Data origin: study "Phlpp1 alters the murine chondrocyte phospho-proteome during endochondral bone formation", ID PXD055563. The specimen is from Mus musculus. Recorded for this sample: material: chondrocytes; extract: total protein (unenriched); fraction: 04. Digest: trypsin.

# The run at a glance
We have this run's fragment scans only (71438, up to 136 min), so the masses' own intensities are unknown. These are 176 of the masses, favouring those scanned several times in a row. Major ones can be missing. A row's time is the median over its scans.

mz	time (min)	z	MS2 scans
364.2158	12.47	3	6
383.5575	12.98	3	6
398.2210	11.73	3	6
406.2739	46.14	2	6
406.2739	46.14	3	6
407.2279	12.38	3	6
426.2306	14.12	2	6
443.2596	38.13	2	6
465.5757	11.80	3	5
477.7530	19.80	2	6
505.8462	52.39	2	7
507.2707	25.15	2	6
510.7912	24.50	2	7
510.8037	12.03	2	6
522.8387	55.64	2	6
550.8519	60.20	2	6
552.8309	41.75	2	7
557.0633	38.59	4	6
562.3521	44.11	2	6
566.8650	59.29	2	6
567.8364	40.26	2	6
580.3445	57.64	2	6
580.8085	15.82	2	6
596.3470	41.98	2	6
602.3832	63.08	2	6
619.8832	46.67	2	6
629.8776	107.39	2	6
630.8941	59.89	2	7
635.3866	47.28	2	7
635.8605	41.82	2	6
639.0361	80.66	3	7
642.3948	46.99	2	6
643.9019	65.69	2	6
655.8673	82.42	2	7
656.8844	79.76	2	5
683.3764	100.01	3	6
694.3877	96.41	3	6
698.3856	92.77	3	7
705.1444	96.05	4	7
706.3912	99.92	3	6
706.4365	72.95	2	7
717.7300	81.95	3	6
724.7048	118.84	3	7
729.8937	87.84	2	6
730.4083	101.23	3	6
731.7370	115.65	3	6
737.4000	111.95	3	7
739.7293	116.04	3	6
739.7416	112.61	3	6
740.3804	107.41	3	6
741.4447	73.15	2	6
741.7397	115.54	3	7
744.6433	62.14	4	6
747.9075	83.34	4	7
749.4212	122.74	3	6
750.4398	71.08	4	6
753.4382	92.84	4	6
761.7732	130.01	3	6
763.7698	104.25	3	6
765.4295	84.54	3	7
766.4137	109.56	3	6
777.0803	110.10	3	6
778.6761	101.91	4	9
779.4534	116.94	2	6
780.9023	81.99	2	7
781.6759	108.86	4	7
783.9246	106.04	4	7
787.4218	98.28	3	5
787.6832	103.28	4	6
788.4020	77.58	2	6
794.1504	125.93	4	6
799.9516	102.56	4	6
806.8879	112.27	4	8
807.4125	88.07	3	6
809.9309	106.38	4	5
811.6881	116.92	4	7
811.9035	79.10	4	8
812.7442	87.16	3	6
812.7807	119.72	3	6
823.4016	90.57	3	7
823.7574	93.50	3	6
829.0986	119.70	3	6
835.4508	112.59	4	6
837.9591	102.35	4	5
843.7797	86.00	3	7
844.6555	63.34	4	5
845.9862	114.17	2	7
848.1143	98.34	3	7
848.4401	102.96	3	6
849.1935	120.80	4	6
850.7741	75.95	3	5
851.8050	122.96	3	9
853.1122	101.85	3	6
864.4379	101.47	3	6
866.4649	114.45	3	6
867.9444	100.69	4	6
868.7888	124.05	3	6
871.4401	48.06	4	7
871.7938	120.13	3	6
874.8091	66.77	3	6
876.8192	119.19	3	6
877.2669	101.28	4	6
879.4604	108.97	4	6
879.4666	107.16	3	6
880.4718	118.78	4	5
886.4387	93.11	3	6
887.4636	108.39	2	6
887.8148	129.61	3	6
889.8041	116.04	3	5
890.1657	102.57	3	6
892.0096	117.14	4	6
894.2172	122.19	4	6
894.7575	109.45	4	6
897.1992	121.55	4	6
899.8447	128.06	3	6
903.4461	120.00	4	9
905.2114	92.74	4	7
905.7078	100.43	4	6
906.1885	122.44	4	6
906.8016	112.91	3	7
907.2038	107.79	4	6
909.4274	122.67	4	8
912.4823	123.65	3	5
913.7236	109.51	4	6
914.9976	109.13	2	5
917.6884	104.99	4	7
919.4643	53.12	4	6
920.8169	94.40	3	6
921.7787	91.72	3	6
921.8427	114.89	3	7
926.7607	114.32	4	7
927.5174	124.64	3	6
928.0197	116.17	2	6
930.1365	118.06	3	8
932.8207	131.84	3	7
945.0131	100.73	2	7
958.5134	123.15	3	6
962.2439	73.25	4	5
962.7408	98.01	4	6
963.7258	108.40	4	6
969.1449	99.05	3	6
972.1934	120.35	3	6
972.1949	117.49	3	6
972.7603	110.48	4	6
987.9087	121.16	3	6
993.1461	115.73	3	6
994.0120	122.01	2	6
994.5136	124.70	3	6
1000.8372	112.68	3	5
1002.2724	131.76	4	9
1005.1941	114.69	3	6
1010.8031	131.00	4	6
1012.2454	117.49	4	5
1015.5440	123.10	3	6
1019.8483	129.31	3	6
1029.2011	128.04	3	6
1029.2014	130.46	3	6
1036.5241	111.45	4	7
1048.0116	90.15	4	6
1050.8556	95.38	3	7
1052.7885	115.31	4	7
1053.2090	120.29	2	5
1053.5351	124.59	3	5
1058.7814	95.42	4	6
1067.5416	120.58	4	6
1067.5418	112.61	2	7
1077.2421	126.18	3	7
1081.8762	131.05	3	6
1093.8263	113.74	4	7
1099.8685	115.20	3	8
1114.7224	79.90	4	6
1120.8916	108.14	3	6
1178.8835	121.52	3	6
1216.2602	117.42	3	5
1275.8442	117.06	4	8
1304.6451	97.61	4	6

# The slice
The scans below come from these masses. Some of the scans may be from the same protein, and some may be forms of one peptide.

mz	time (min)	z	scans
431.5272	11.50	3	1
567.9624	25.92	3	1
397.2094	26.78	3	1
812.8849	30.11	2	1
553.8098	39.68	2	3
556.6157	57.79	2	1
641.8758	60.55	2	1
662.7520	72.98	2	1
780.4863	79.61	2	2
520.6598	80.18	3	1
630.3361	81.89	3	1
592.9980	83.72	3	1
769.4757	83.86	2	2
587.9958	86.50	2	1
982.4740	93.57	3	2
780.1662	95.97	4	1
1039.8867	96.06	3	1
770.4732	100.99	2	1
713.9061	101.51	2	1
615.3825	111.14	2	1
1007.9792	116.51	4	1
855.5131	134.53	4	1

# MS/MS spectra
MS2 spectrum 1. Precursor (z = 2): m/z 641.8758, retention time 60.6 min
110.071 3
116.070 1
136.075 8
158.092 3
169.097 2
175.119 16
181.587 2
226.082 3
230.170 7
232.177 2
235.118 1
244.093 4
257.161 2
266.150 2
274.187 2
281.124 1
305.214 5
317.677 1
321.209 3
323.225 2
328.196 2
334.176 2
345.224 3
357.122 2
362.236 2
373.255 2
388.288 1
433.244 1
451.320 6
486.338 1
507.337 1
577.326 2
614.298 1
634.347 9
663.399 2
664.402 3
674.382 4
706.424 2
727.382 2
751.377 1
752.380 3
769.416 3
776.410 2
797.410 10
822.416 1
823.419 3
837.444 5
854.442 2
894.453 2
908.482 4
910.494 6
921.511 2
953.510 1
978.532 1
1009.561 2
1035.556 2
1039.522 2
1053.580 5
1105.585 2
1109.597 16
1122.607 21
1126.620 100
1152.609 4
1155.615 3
What each peak is: {"imm(Y)": 136.075, "y1-NH3": 158.092, "y1": 175.119, "y2-NH3": 257.161, "y2": 274.187, "whole tag": 305.214, "internal GYL": 334.176, "b1": 362.236, "y3": 373.255, "internal GYLV": 433.244, "y4": 486.338, "b3": 577.326, "b4": 634.347, "y6": 706.424, "a5": 769.416, "b5": 797.410, "b6": 910.494, "y8": 921.511, "b7": 1009.561}
Call: (tmtpro)-GSQGYLVVR
Confidence: 0.99
From: SUN domain-containing protein 1 (Sun1, Q9D666)

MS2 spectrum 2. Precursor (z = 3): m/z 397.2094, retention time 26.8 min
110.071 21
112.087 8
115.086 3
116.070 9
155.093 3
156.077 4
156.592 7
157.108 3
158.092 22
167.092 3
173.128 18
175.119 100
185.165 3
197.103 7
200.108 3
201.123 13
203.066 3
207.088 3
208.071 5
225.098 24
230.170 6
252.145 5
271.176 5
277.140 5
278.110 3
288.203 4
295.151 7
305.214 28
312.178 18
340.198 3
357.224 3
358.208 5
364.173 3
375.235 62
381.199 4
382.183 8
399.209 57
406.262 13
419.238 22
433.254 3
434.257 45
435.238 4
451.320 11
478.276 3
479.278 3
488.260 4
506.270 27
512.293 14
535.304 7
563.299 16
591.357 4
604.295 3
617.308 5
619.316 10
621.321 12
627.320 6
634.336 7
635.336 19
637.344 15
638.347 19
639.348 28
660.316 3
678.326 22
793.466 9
What each peak is: {"imm(H)": 110.071, "imm(R-NH3)": 112.087, "y2^2": 156.592, "y1-H2O": 157.108, "y1-NH3": 158.092, "internal LS-CO": 173.128, "y1": 175.119, "internal SH-CO": 197.103, "y3^2": 200.108, "internal LS": 201.123, "internal SH-H2O": 207.088, "internal SH": 225.098, "y2-NH3": 295.151, "whole tag": 305.214, "y2": 312.178, "y3-H2O": 381.199, "y3-NH3": 382.183, "y3": 399.209, "a1": 406.262, "b1": 434.257, "y4": 512.293, "a2": 535.304, "b2": 563.299, "y5": 627.320, "b3-H2O": 660.316, "b3": 678.326}
Call: (tmtpro)-EEDLSHR
Confidence: 0.99
From: Putative divalent cation/proton antiporter TMEM165 (Tmem165, P52875)

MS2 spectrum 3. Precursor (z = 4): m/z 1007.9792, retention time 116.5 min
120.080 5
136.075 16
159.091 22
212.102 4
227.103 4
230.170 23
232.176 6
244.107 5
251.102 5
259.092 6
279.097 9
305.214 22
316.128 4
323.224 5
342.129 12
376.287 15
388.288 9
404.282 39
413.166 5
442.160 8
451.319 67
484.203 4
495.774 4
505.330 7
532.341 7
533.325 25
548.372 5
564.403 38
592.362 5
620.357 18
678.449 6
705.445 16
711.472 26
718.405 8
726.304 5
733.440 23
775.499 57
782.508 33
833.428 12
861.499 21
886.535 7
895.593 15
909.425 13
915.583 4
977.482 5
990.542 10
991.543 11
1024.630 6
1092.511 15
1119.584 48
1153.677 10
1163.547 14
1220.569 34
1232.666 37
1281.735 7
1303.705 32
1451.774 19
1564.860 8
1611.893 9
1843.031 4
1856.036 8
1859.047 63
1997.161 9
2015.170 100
What each peak is: {"imm(F)": 120.080, "imm(Y)": 136.075, "imm(W)": 159.091, "whole tag": 305.214, "internal PED": 342.129, "a1": 376.287, "b1": 404.282, "internal PEDA": 413.166, "internal YYD": 442.160, "y1": 451.319, "internal PEDAA": 484.203, "b2": 532.341, "y2": 564.403, "y3": 678.449, "b4": 718.405, "y4": 775.499, "b5": 833.428, "y5-NH3": 886.535, "b7": 977.482, "b8": 1092.511, "b9": 1163.547, "b10": 1220.569}
Call: (tmtpro)-VQADDGSDAGWEEYYDYIFPEDAANQPNLK(tmtpro)
Confidence: 0.90
From: Crooked neck-like protein 1 (Crnkl1, P63154)
Probable second peptide in the scan: (tmtpro)-VESLQEEIAFLK(tmtpro) (2+, m/z 1007.59): b2 533.325, b3 620.357, y3 711.472, b4 733.440, y4 782.508, b5 861.499, y5 895.593, b6 990.542, y6 1024.630, b7 1119.584, y7 1153.677, b8 1232.666, y8 1281.735, b9 1303.705

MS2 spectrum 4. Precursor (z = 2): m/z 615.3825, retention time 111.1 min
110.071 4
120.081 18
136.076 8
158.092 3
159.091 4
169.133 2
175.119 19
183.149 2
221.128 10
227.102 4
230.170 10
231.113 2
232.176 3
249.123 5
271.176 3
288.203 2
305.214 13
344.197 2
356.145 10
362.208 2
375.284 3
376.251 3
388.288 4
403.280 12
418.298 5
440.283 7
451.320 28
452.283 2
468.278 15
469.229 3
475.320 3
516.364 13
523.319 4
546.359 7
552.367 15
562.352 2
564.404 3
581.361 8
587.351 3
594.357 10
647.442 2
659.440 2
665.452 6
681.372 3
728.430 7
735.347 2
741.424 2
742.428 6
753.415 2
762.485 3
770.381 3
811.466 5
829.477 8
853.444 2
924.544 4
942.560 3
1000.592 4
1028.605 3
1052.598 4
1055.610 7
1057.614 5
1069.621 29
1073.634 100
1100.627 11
What each peak is: {"imm(F)": 120.081, "imm(Y)": 136.076, "y1-NH3": 158.092, "y1": 175.119, "y2-NH3": 271.176, "y2": 288.203, "whole tag": 305.214, "internal LFT-H2O": 344.197, "internal LFT": 362.208, "a1": 440.283, "b1": 468.278, "b2": 581.361, "b3": 728.430, "y6": 762.485, "b4-H2O": 811.466, "b4": 829.477, "b5-H2O": 924.544, "b5": 942.560}
Call: (tmtpro)-YLFTLIR
Confidence: 0.99
From: Nuclear pore complex protein Nup107 (Nup107, Q8BH74)

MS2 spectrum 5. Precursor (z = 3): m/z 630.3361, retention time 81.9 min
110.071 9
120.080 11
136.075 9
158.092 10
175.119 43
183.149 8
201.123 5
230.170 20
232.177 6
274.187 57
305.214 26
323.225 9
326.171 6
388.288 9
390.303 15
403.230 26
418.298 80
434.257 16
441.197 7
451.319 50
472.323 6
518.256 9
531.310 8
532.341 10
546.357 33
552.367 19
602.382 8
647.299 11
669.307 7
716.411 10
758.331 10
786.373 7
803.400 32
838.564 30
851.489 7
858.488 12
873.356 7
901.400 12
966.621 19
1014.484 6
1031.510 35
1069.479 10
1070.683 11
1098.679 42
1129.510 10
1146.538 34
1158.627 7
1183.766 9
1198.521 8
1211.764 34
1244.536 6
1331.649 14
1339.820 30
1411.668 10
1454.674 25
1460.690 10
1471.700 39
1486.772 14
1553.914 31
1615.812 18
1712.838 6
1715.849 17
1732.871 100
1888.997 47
What each peak is: {"y1-NH3": 158.092, "y1": 175.119, "y2": 274.187, "whole tag": 305.214, "internal PLD": 326.171, "a1": 390.303, "y3": 403.230, "b1": 418.298, "internal PLDD": 441.197, "y4": 518.256, "y5": 647.299, "internal PLDDLD": 669.307, "y6-NH3": 786.373, "y6": 803.400, "b5": 858.488, "y7-NH3": 901.400, "y8-NH3": 1014.484, "y8": 1031.510, "y9-NH3": 1129.510, "y9": 1146.538, "y10-NH3": 1244.536, "y12-NH3": 1454.674, "y12": 1471.700, "b10": 1486.772, "b11": 1615.812, "parent": 1888.997}
Call: (tmtpro)-LPLDDLDREDEVR
Confidence: 0.99
From: Nuclear pore complex protein Nup107 (Nup107, Q8BH74)

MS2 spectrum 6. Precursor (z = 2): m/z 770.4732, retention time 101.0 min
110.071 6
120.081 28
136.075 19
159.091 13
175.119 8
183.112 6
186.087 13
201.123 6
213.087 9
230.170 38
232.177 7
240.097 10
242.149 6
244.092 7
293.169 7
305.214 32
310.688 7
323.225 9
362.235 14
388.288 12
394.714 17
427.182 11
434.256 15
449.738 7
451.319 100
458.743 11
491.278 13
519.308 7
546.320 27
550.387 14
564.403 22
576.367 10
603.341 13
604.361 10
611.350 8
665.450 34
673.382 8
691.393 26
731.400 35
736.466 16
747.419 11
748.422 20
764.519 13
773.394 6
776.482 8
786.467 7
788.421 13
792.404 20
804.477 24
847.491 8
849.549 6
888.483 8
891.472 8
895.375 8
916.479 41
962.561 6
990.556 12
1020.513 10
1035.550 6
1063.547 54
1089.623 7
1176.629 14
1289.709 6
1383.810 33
What each peak is: {"imm(W)": 159.091, "whole tag": 305.214, "b1": 434.256, "y1": 451.319, "b2": 491.278, "y2": 550.387, "a3": 576.367, "b3": 604.361, "b4-H2O": 673.382, "b4": 691.393, "y3": 736.466, "a5": 776.482, "b5-H2O": 786.467, "b5": 804.477, "y4": 849.549, "a6": 962.561, "b6": 990.556, "b7": 1089.623}
Call: (tmtpro)-EGLSLWVK(tmtpro)
Confidence: 0.99
From: SUN domain-containing protein 1 (Sun1, Q9D666)
Probable second peptide in the scan: (tmtpro)-GPSGQGQFLIQQVTLK(tmtpro) (3+, m/z 770.45): b3 546.320, y2 564.403, b4 603.341, y3 665.450, b5 731.400, y4 764.519, b6 788.421, b7 916.479, b8 1063.547, b9 1176.629, b10 1289.709

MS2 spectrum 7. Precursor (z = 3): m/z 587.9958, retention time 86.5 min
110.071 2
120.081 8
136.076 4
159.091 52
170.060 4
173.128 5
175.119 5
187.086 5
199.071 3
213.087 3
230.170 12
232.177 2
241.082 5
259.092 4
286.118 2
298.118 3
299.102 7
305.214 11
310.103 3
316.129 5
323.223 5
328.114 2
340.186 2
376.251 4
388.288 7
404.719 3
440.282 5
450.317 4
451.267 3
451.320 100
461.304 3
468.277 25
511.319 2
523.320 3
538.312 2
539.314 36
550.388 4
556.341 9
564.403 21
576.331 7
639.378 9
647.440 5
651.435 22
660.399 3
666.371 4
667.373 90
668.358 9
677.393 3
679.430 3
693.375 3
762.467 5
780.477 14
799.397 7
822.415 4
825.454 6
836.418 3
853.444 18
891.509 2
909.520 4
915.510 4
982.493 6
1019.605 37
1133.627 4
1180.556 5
What each peak is: {"imm(Y)": 136.076, "imm(W)": 159.091, "internal EE-H2O": 241.082, "internal EE": 259.092, "internal WE-H2O": 298.118, "whole tag": 305.214, "internal WE": 316.129, "a1": 440.282, "y1": 451.320, "b1": 468.277, "a2": 511.319, "b2": 539.314, "y2": 564.403, "a3": 639.378, "y3": 651.435, "b3": 667.373, "y4-H2O": 762.467, "y4": 780.477, "a4": 825.454, "b4-NH3": 836.418, "b4": 853.444, "y5-H2O": 891.509, "y5": 909.520, "b5": 982.493, "b7-H2O": 1180.556}
Call: (tmtpro)-YAQWEESLK(tmtpro)
Confidence: 0.99
From: Crooked neck-like protein 1 (Crnkl1, P63154)

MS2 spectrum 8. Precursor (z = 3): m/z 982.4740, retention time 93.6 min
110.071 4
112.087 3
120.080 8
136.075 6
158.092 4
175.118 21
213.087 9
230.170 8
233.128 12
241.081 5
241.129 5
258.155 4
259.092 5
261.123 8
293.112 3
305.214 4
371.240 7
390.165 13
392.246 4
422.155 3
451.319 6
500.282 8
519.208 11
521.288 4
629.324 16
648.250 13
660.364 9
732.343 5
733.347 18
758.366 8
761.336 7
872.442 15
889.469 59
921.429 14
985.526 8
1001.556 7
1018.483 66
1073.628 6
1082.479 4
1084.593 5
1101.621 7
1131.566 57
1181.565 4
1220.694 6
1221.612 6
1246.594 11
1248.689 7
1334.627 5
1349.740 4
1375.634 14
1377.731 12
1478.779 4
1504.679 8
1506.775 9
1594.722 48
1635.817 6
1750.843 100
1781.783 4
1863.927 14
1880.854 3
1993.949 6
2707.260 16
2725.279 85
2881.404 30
What each peak is: {"imm(R-NH3)": 112.087, "imm(F)": 120.080, "imm(Y)": 136.075, "y1-NH3": 158.092, "y1": 175.118, "y2-CH4SO": 258.155, "whole tag": 305.214, "y3-CH4SO": 371.240, "internal PYE": 390.165, "b1": 392.246, "internal YEE": 422.155, "y4-CH4SO": 500.282, "internal PYEE": 519.208, "b2": 521.288, "y5-CH4SO": 629.324, "internal PYEEE": 648.250, "b3-NH3": 660.364, "y6-CH4SO": 758.366, "internal PYEEEI": 761.336, "b5-NH3": 872.442, "b5": 889.469, "y7-CH4SO": 921.429, "b6-NH3": 985.526, "y8-CH4SO": 1018.483, "a7": 1073.628, "y8": 1082.479, "b7-NH3": 1084.593, "b7": 1101.621, "y9-CH4SO": 1131.566, "a8": 1220.694, "y10-CH4SO": 1246.594, "b8": 1248.689, "a9": 1349.740, "y11-CH4SO": 1375.634, "b9": 1377.731, "a10": 1478.779, "y12-CH4SO": 1504.679, "b10": 1506.775, "b11": 1635.817, "b12": 1750.843, "b13": 1863.927}
Call: (tmtpro)-SERPDLVFEEEDLPYEEEIM(ox)R
Confidence: 0.99
From: Pre-mRNA-splicing factor SYF1 (Xab2, Q9DCD2)

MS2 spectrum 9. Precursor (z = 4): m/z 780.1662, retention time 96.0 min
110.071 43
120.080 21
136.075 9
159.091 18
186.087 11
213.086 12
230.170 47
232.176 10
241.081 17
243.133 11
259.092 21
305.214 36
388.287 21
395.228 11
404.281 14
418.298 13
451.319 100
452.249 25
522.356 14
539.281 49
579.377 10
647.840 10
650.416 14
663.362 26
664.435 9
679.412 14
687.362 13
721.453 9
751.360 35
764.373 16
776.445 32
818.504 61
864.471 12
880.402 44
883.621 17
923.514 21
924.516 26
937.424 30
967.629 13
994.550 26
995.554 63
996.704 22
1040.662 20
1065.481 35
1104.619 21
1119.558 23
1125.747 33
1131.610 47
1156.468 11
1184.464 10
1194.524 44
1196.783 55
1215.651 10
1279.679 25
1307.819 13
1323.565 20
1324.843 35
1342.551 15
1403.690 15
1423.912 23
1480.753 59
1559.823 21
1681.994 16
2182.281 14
What each peak is: {"whole tag": 305.214, "y1": 451.319, "b1": 452.249, "b2": 539.281, "b4-CH4SO": 687.362, "b4": 751.360, "b5": 880.402, "y2": 883.621, "b6": 937.424, "y3": 996.704, "b7": 1065.481, "y4": 1125.747, "b8": 1194.524, "y5": 1196.783, "y6-NH3": 1307.819, "b9": 1323.565, "y6": 1324.843, "y7": 1423.912, "y9": 1681.994}
Call: (tmtpro)-M(ox)SPDEGQEELEEVQAELK(tmtpro)K(tmtpro)
Confidence: 0.99
From: Putative divalent cation/proton antiporter TMEM165 (Tmem165, P52875)
Probable second peptide in the scan: (tmtpro)-QTELFAHFIQPAAQK(tmtpro) (3+, m/z 779.78): y2 579.377, y3 650.416, b3 663.362, y4 721.453, b4 776.445, y5 818.504, b5 923.514, b6 994.550, b7 1131.610

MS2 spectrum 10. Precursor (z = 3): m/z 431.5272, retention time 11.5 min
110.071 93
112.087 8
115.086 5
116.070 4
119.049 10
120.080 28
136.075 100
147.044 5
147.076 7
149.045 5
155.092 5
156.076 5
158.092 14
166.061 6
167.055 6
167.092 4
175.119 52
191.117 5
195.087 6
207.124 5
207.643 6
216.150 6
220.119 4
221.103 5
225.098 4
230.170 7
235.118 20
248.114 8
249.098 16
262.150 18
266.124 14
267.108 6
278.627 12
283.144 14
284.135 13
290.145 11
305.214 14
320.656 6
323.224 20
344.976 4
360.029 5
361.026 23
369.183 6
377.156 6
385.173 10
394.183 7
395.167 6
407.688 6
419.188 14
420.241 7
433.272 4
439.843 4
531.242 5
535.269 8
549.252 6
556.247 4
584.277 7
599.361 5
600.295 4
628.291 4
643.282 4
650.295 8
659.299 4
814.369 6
What each peak is: {"imm(H)": 110.071, "imm(R-NH3)": 112.087, "y1-NH3": 158.092, "y1": 175.119, "y4^2": 278.627, "y2": 290.145, "whole tag": 305.214, "y3": 419.188, "b1": 420.241, "b2": 535.269, "y4": 556.247, "y5": 643.282, "b3": 650.295}
Call: (tmtpro)-DDDSHEDR
Confidence: 0.99
From: VWFA and cache domain-containing protein 1 (Cachd1, Q6PDJ1)

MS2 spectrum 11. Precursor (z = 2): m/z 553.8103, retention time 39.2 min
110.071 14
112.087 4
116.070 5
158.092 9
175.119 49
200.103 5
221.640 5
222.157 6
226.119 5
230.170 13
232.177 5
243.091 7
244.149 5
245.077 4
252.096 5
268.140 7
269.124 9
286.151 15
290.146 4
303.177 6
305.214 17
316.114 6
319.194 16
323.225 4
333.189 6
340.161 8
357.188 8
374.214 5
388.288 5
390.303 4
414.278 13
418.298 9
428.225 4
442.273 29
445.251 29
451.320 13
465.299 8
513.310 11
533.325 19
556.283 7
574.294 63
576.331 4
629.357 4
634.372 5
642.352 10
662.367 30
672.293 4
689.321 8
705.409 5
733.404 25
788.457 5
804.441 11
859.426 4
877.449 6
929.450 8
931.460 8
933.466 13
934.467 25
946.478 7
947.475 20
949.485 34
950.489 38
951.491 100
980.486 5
What each peak is: {"imm(R-NH3)": 112.087, "y1-NH3": 158.092, "y1": 175.119, "y2-NH3": 286.151, "y2": 303.177, "whole tag": 305.214, "internal DEA": 316.114, "y3-NH3": 357.188, "y3": 374.214, "a1": 390.303, "b1": 418.298, "y4-NH3": 428.225, "y4": 445.251, "b2": 533.325, "y5-H2O": 556.283, "y5": 574.294, "a3": 634.372, "b3": 662.367, "y6-NH3": 672.293, "y6": 689.321, "a4": 705.409, "b4": 733.404, "b5": 804.441}
Call: (tmtpro)-LDEAAQR
Confidence: 0.99
From: Pre-mRNA-splicing factor SYF1 (Xab2, Q9DCD2)

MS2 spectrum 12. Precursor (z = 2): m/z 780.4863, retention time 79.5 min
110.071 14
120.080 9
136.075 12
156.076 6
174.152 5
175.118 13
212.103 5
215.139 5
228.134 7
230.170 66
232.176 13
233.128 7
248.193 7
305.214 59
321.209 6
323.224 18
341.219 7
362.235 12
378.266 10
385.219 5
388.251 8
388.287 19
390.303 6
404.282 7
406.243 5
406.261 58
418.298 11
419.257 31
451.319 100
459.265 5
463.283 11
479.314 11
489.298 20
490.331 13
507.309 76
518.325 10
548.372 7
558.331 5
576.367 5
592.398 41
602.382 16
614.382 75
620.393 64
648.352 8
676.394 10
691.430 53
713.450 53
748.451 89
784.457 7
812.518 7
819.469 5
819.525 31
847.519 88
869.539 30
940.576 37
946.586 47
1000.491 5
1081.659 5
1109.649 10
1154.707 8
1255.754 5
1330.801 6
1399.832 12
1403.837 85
What each peak is: {"imm(Y)": 136.075, "internal IT": 215.139, "internal LN": 228.134, "whole tag": 305.214, "a1": 378.266, "b1": 406.261, "y1": 451.319, "a3": 592.398, "b3-H2O": 602.382, "y2": 614.382, "b3": 620.393, "y3": 713.450, "a5": 819.525, "b5": 847.519, "y5": 940.576, "b6": 946.586, "a7": 1081.659, "b7": 1109.649, "y7": 1154.707}
Call: (tmtpro)-TITLNVYK(tmtpro)
Confidence: 0.65
Other possibilities: (tmtpro)-TTILNVYK(tmtpro) (prob. 0.30)
Two adjacent residues could be the other way round.
From: Protein CLEC16A (Clec16a, Q80U30), if the peptide is right

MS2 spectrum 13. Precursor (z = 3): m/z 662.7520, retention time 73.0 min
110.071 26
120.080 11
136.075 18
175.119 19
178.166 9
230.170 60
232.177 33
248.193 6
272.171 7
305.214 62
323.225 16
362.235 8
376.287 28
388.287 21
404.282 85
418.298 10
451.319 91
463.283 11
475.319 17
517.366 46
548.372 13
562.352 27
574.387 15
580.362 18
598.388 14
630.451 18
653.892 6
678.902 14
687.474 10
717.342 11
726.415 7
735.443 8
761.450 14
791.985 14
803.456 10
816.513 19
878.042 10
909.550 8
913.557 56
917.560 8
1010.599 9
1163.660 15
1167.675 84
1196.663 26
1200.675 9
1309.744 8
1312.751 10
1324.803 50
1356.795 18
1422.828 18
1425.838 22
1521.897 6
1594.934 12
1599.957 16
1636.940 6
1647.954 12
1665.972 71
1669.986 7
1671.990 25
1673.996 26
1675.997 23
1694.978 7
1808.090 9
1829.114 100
What each peak is: {"whole tag": 305.214, "a1": 376.287, "b1": 404.282, "y1": 451.319, "b2": 517.366, "y2-H2O": 562.352, "y2": 580.362, "b3": 630.451, "y7^2": 678.902, "b4": 687.474, "y8^2": 735.443, "y9^2": 791.985, "b5": 816.513, "b6": 917.560, "y7": 1356.795}
Call: (tmtpro)-VLLGETGK(tmtpro)EK(tmtpro)
Confidence: 0.99
From: Small ribosomal subunit protein uS17 (Rps11, P62281)

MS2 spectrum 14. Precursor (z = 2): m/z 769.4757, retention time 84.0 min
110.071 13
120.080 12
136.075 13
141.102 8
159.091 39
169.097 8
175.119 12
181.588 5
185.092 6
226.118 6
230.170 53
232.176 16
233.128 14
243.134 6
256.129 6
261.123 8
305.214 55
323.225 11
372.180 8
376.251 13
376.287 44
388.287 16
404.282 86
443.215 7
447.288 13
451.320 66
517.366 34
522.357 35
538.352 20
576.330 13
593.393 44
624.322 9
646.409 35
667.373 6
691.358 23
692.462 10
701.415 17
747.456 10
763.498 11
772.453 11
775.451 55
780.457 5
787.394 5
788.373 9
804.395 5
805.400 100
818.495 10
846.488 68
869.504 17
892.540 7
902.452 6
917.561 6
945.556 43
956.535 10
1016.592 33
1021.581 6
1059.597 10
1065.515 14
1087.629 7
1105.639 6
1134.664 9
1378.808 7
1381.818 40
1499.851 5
What each peak is: {"internal LE": 243.134, "whole tag": 305.214, "a1": 376.287, "b1": 404.282, "internal LEEA": 443.215, "y1": 451.320, "b2": 517.366, "y2": 522.357, "y3": 593.393, "b3": 646.409, "y4": 692.462, "a4": 747.456, "y5": 763.498, "b4": 775.451, "a5": 818.495, "b5": 846.488, "y6": 892.540, "a6": 917.561, "b6": 945.556, "b7": 1016.592, "y7": 1021.581, "b8": 1087.629, "y8": 1134.664}
Call: (tmtpro)-VLEEAVAAK(tmtpro)
Confidence: 0.99
From: Translation initiation factor eIF2B subunit alpha (Eif2b1, Q99LC8)
Probable second peptide in the scan: (tmtpro)-AAEDNPYWVSPAYSK(tmtpro) (3+, m/z 769.40): b2 447.288, y2 538.352, b3 576.330, b4 691.358, y3 701.415, y4 772.453, b5 805.400, y5 869.504, b6 902.452, y6 956.535, b7 1065.515

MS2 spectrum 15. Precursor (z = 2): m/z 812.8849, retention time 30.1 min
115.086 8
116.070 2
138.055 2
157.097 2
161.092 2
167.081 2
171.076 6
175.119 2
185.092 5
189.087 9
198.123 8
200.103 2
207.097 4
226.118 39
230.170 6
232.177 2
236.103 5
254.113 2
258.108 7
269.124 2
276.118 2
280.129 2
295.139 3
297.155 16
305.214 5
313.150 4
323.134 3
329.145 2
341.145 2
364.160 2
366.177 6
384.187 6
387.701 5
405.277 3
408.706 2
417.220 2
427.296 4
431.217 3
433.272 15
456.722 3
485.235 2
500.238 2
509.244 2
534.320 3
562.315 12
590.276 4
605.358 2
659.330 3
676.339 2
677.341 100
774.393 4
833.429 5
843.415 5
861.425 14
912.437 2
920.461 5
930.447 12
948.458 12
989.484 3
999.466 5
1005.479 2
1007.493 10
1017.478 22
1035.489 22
What each peak is: {"internal PS-CO": 157.097, "internal PS-H2O": 167.081, "internal PS": 185.092, "y2-H2O": 189.087, "internal PQ-CO": 198.123, "internal QA": 200.103, "y2": 207.097, "internal PQ": 226.118, "y3-H2O": 276.118, "internal SPQ-H2O": 295.139, "internal PQA": 297.155, "whole tag": 305.214, "internal SPQ": 313.150, "internal SPQA": 384.187, "a1": 405.277, "b1": 433.272, "internal PQAST": 485.235, "a2": 534.320, "b2": 562.315, "y6": 590.276, "b3-H2O": 659.330, "b3": 677.341, "b4": 774.393, "a5": 833.429, "b5-H2O": 843.415, "b5": 861.425, "a6": 920.461, "b6-H2O": 930.447, "b6": 948.458, "a7": 1007.493, "b7-H2O": 1017.478, "b7": 1035.489}
Call: (tmtpro)-QEDPSSSPQASTS
Confidence: 0.99
From: Thiamine transporter 1 (Slc19a2, Q9EQN9)

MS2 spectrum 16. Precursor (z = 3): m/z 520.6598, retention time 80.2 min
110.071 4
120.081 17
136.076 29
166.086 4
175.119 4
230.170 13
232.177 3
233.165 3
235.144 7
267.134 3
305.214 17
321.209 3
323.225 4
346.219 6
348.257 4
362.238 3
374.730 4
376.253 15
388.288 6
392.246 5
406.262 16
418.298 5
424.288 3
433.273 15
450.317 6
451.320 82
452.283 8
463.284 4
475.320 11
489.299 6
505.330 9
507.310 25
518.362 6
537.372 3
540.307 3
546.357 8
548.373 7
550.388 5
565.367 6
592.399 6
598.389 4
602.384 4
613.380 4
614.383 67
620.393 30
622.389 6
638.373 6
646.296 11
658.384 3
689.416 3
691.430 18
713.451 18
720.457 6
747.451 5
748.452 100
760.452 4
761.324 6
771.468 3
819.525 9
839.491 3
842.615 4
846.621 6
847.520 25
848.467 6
What each peak is: {"imm(Y)": 136.076, "whole tag": 305.214, "b1": 406.262, "y1": 451.320, "a3": 592.399, "b3-H2O": 602.384, "y2": 614.383, "b3": 620.393, "y3": 713.451, "a5": 819.525, "b5": 847.520}
Call: (tmtpro)-TITLNVYK(tmtpro)
Confidence: 0.80
Other possibilities: (tmtpro)-TTILNVYK(tmtpro) (prob. 0.15)
Two adjacent residues could be the other way round.
From: Protein CLEC16A (Clec16a, Q80U30), if the peptide is right

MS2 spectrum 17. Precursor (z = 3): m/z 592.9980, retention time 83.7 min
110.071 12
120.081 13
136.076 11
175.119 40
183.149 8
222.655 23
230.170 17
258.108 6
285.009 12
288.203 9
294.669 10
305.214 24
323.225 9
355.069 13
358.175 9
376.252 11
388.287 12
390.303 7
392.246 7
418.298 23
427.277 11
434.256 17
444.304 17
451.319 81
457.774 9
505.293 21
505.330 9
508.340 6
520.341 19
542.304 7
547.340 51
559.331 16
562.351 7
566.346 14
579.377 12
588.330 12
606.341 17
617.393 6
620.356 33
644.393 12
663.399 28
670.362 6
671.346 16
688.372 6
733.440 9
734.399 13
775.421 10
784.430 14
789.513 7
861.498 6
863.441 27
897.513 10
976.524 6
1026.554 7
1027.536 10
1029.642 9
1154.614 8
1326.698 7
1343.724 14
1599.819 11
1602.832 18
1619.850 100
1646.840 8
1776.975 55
What each peak is: {"y1": 175.119, "y3^2": 222.655, "whole tag": 305.214, "y3-NH3": 427.277, "b1": 434.256, "y3": 444.304, "y7^2": 457.774, "b2": 505.293, "y4-NH3": 542.304, "y4": 559.331, "b3-H2O": 588.330, "b3": 606.341, "y5-H2O": 670.362, "y5-NH3": 671.346, "y5": 688.372, "b4": 734.399, "y6-NH3": 784.430, "b5": 863.441, "y7-NH3": 897.513, "b6": 976.524, "y8-NH3": 1026.554, "y9-NH3": 1154.614, "y11-NH3": 1326.698, "y11": 1343.724, "parent": 1776.975}
Call: (tmtpro)-EATQELIEDLRR
Confidence: 0.99
From: Rab11 family-interacting protein 4 (Rab11fip4, Q8BQP8)

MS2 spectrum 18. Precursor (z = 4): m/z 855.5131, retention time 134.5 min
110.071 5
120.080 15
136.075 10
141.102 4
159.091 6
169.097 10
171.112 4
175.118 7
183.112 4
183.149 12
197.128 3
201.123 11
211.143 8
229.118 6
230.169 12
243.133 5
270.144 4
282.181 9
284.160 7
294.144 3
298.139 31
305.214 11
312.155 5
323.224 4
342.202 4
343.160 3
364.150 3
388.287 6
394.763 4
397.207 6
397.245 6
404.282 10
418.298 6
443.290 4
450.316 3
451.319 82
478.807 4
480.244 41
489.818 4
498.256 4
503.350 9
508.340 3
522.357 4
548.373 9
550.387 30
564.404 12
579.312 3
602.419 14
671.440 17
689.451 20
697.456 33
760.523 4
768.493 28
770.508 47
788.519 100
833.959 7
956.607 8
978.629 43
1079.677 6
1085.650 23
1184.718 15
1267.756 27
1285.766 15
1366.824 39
What each peak is: {"imm(F)": 120.080, "internal PA-CO": 141.102, "internal PA": 169.097, "internal VT-H2O": 183.112, "internal PI-CO": 183.149, "internal VP": 197.128, "internal VT": 201.123, "internal PI": 211.143, "internal EV": 229.118, "internal IE": 243.133, "internal PIA": 282.181, "internal SVP": 284.160, "internal PAE": 298.139, "whole tag": 305.214, "internal LLD": 342.202, "internal VPAE": 397.207, "b1": 404.282, "y1": 451.319, "y6^2": 489.818, "internal PAEVT": 498.256, "b2": 503.350, "y2": 550.387, "b3": 602.419, "b4-H2O": 671.440, "b4": 689.451, "y3": 697.456, "a5": 760.523, "y4": 768.493, "b5-H2O": 770.508, "b5": 788.519, "b7": 956.607, "y6": 978.629, "y7": 1079.677, "b8": 1085.650, "b9": 1184.718, "b10": 1285.766, "b11-H2O": 1366.824}
Call: (tmtpro)-VVVSVPAEVTVILLDIEGTTTPIAFVK(tmtpro)
Confidence: 0.99
From: Enolase-phosphatase E1 (Enoph1, Q8BGB7)

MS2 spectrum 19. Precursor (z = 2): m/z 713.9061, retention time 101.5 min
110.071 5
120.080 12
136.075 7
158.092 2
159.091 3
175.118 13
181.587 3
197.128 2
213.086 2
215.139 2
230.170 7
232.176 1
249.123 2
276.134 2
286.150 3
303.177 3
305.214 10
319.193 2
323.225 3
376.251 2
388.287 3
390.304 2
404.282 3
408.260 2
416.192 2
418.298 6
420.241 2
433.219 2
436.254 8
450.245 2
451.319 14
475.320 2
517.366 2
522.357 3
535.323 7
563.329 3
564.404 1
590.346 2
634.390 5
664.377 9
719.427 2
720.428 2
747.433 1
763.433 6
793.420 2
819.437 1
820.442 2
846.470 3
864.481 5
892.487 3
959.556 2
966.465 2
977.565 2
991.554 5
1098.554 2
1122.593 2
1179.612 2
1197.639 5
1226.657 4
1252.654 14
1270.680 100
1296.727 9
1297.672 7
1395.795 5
What each peak is: {"imm(F)": 120.080, "y1-NH3": 158.092, "y1": 175.118, "y2-NH3": 286.150, "y2": 303.177, "whole tag": 305.214, "a1": 408.260, "y3-NH3": 433.219, "b1": 436.254, "y3": 450.245, "b2": 535.323, "y4": 563.329, "b3": 634.390, "y5": 664.377, "b4": 763.433, "y6": 793.420, "b5-H2O": 846.470, "b5": 864.481, "y7": 892.487, "b6-H2O": 959.556, "b6": 977.565, "y8": 991.554}
Call: (tmtpro)-MVVETLFQR
Confidence: 0.99
From: Nuclear pore complex protein Nup107 (Nup107, Q8BH74)

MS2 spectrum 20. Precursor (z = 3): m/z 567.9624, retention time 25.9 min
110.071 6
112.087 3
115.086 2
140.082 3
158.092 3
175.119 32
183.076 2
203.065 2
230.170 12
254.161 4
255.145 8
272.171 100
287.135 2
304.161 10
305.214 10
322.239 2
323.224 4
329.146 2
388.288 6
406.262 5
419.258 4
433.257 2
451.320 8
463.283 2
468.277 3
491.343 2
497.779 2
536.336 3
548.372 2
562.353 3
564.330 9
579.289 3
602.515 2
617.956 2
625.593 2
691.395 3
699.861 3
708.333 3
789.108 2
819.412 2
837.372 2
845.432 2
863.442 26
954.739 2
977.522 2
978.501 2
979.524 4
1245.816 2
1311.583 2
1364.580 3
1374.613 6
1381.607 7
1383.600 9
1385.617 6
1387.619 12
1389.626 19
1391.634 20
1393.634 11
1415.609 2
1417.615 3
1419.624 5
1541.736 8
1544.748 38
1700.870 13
What each peak is: {"imm(R-NH3)": 112.087, "y1-NH3": 158.092, "y1": 175.119, "y2-NH3": 287.135, "y2": 304.161, "whole tag": 305.214, "b1": 419.258, "y4^2": 433.257, "y5^2": 497.779, "b2": 579.289, "b6^2": 699.861, "b3": 708.333, "b4": 837.372, "y5-NH3": 977.522}
Call: (tmtpro)-NC(cam)EEK(tmtpro)EER
Confidence: 0.90
From: Crooked neck-like protein 1 (Crnkl1, P63154)

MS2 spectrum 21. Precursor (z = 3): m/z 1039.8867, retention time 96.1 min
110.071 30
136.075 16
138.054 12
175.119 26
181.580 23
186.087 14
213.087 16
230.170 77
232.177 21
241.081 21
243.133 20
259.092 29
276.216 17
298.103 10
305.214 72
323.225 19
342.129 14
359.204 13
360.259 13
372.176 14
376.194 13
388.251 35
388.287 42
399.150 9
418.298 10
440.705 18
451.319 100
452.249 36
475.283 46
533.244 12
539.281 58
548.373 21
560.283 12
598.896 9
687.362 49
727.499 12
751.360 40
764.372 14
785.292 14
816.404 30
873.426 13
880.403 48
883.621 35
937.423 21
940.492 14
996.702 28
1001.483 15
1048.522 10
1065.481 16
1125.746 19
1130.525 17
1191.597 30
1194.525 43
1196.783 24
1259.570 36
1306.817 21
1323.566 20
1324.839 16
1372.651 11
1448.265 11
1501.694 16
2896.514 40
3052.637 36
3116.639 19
The same neutral mass as scan 9, at another charge and at about the same time. Shared peaks include scan 9's b8, b9, y1, y2, y3, y4, y5 and y6.
What each peak is: {"whole tag": 305.214, "internal PDE": 342.129, "internal EEL": 372.176, "internal PDEG": 399.150, "y1": 451.319, "b1": 452.249, "b2-CH4SO": 475.283, "b2": 539.281, "y5^2": 598.896, "b4-CH4SO": 687.362, "b4": 751.360, "b5-CH4SO": 816.404, "b6-CH4SO": 873.426, "b5": 880.403, "y2": 883.621, "b6": 937.423, "y3": 996.702, "b7-CH4SO": 1001.483, "b7": 1065.481, "y4": 1125.746, "b8-CH4SO": 1130.525, "b8": 1194.525, "y5": 1196.783, "b9-CH4SO": 1259.570, "b9": 1323.566, "y6": 1324.839, "b10-CH4SO": 1372.651, "b11-CH4SO": 1501.694}
Call: (tmtpro)-M(ox)SPDEGQEELEEVQAELK(tmtpro)K(tmtpro)
Confidence: 0.99
From: Putative divalent cation/proton antiporter TMEM165 (Tmem165, P52875)

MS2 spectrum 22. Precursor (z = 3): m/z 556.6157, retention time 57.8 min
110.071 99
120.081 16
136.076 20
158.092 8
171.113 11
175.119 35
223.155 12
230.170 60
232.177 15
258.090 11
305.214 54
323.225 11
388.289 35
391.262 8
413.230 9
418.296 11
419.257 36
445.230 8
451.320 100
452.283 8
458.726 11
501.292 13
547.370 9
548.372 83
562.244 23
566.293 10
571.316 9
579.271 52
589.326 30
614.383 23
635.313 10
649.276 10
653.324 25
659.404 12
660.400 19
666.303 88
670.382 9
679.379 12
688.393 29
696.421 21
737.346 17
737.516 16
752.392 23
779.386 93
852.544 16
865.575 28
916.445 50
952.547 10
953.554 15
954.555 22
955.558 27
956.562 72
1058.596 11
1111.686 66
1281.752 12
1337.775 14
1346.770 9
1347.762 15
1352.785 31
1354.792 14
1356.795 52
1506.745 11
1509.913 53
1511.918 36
What each peak is: {"imm(H)": 110.071, "imm(F)": 120.081, "y1-NH3": 158.092, "y1": 175.119, "whole tag": 305.214, "a1": 391.262, "b1": 419.257, "b5^2": 445.230, "y7^2": 458.726, "y4-NH3": 562.244, "b2": 566.293, "y4": 579.271, "b3-CH4SO": 589.326, "b3-H2O": 635.313, "y5-NH3": 649.276, "b3": 653.324, "y5": 666.303, "b4-CH4SO": 688.393, "b4": 752.392, "y6": 779.386, "y7": 916.445}
Call: (tmtpro)-NM(ox)SVHLSPC(cam)FR
Confidence: 0.99
From: Small ribosomal subunit protein uS17 (Rps11, P62281)

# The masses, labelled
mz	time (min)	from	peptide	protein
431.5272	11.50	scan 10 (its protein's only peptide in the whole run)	(tmtpro)-DDDSHEDR	Cachd1 (rests on one peptide)
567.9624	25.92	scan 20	(tmtpro)-NC(cam)EEK(tmtpro)EER	Crnkl1
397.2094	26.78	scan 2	(tmtpro)-EEDLSHR	Tmem165
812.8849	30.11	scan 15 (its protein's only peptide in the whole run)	(tmtpro)-QEDPSSSPQASTS	Slc19a2 (rests on one peptide)
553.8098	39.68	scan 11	(tmtpro)-LDEAAQR	Xab2
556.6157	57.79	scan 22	(tmtpro)-NM(ox)SVHLSPC(cam)FR	Rps11
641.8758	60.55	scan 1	(tmtpro)-GSQGYLVVR	Sun1
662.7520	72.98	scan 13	(tmtpro)-VLLGETGK(tmtpro)EK(tmtpro)	Rps11
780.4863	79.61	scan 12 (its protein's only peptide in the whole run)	(tmtpro)-TITLNVYK(tmtpro) (uncertain)	Clec16a, if the peptide is right (rests on one peptide)
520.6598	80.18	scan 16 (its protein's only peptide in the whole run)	(tmtpro)-TITLNVYK(tmtpro) (uncertain)	Clec16a, if the peptide is right (rests on one peptide)
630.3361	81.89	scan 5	(tmtpro)-LPLDDLDREDEVR	Nup107
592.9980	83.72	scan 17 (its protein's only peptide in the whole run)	(tmtpro)-EATQELIEDLRR	Rab11fip4 (rests on one peptide)
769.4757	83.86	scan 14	(tmtpro)-VLEEAVAAK(tmtpro)	Eif2b1
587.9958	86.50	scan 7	(tmtpro)-YAQWEESLK(tmtpro)	Crnkl1
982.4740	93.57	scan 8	(tmtpro)-SERPDLVFEEEDLPYEEEIM(ox)R	Xab2
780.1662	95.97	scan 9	(tmtpro)-M(ox)SPDEGQEELEEVQAELK(tmtpro)K(tmtpro)	Tmem165
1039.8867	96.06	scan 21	(tmtpro)-M(ox)SPDEGQEELEEVQAELK(tmtpro)K(tmtpro)	Tmem165
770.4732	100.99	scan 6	(tmtpro)-EGLSLWVK(tmtpro)	Sun1
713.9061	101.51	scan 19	(tmtpro)-MVVETLFQR	Nup107
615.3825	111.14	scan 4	(tmtpro)-YLFTLIR	Nup107
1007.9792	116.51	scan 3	(tmtpro)-VQADDGSDAGWEEYYDYIFPEDAANQPNLK(tmtpro)	Crnkl1
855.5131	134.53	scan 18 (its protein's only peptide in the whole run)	(tmtpro)-VVVSVPAEVTVILLDIEGTTTPIAFVK(tmtpro)	Enoph1 (rests on one peptide)

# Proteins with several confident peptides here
- Scans 1 and 6: 2 peptides of SUN domain-containing protein 1 (Sun1, Q9D666). These scans cover residues 530-537 and 802-810 of its 913 residues.
- Scans 2, 9 and 21: 2 peptides of Putative divalent cation/proton antiporter TMEM165 (Tmem165, P52875). These scans cover residues 36-42 and 181-199 of its 323 residues.
- Scans 3, 7 and 20: 3 peptides of Crooked neck-like protein 1 (Crnkl1, P63154). These scans cover residues 87-95, 583-590 and 627-656 of its 690 residues.
- Scans 4, 5 and 19: 3 peptides of Nuclear pore complex protein Nup107 (Nup107, Q8BH74). These scans cover residues 252-260, 334-346 and 350-356 of its 926 residues.
- Scans 8 and 11: 2 peptides of Pre-mRNA-splicing factor SYF1 (Xab2, Q9DCD2). These scans cover residues 10-30 and 193-199 of its 855 residues.
- Scans 13 and 22: 2 peptides of Small ribosomal subunit protein uS17 (Rps11, P62281). These scans cover residues 23-32 and 108-118 of its 158 residues.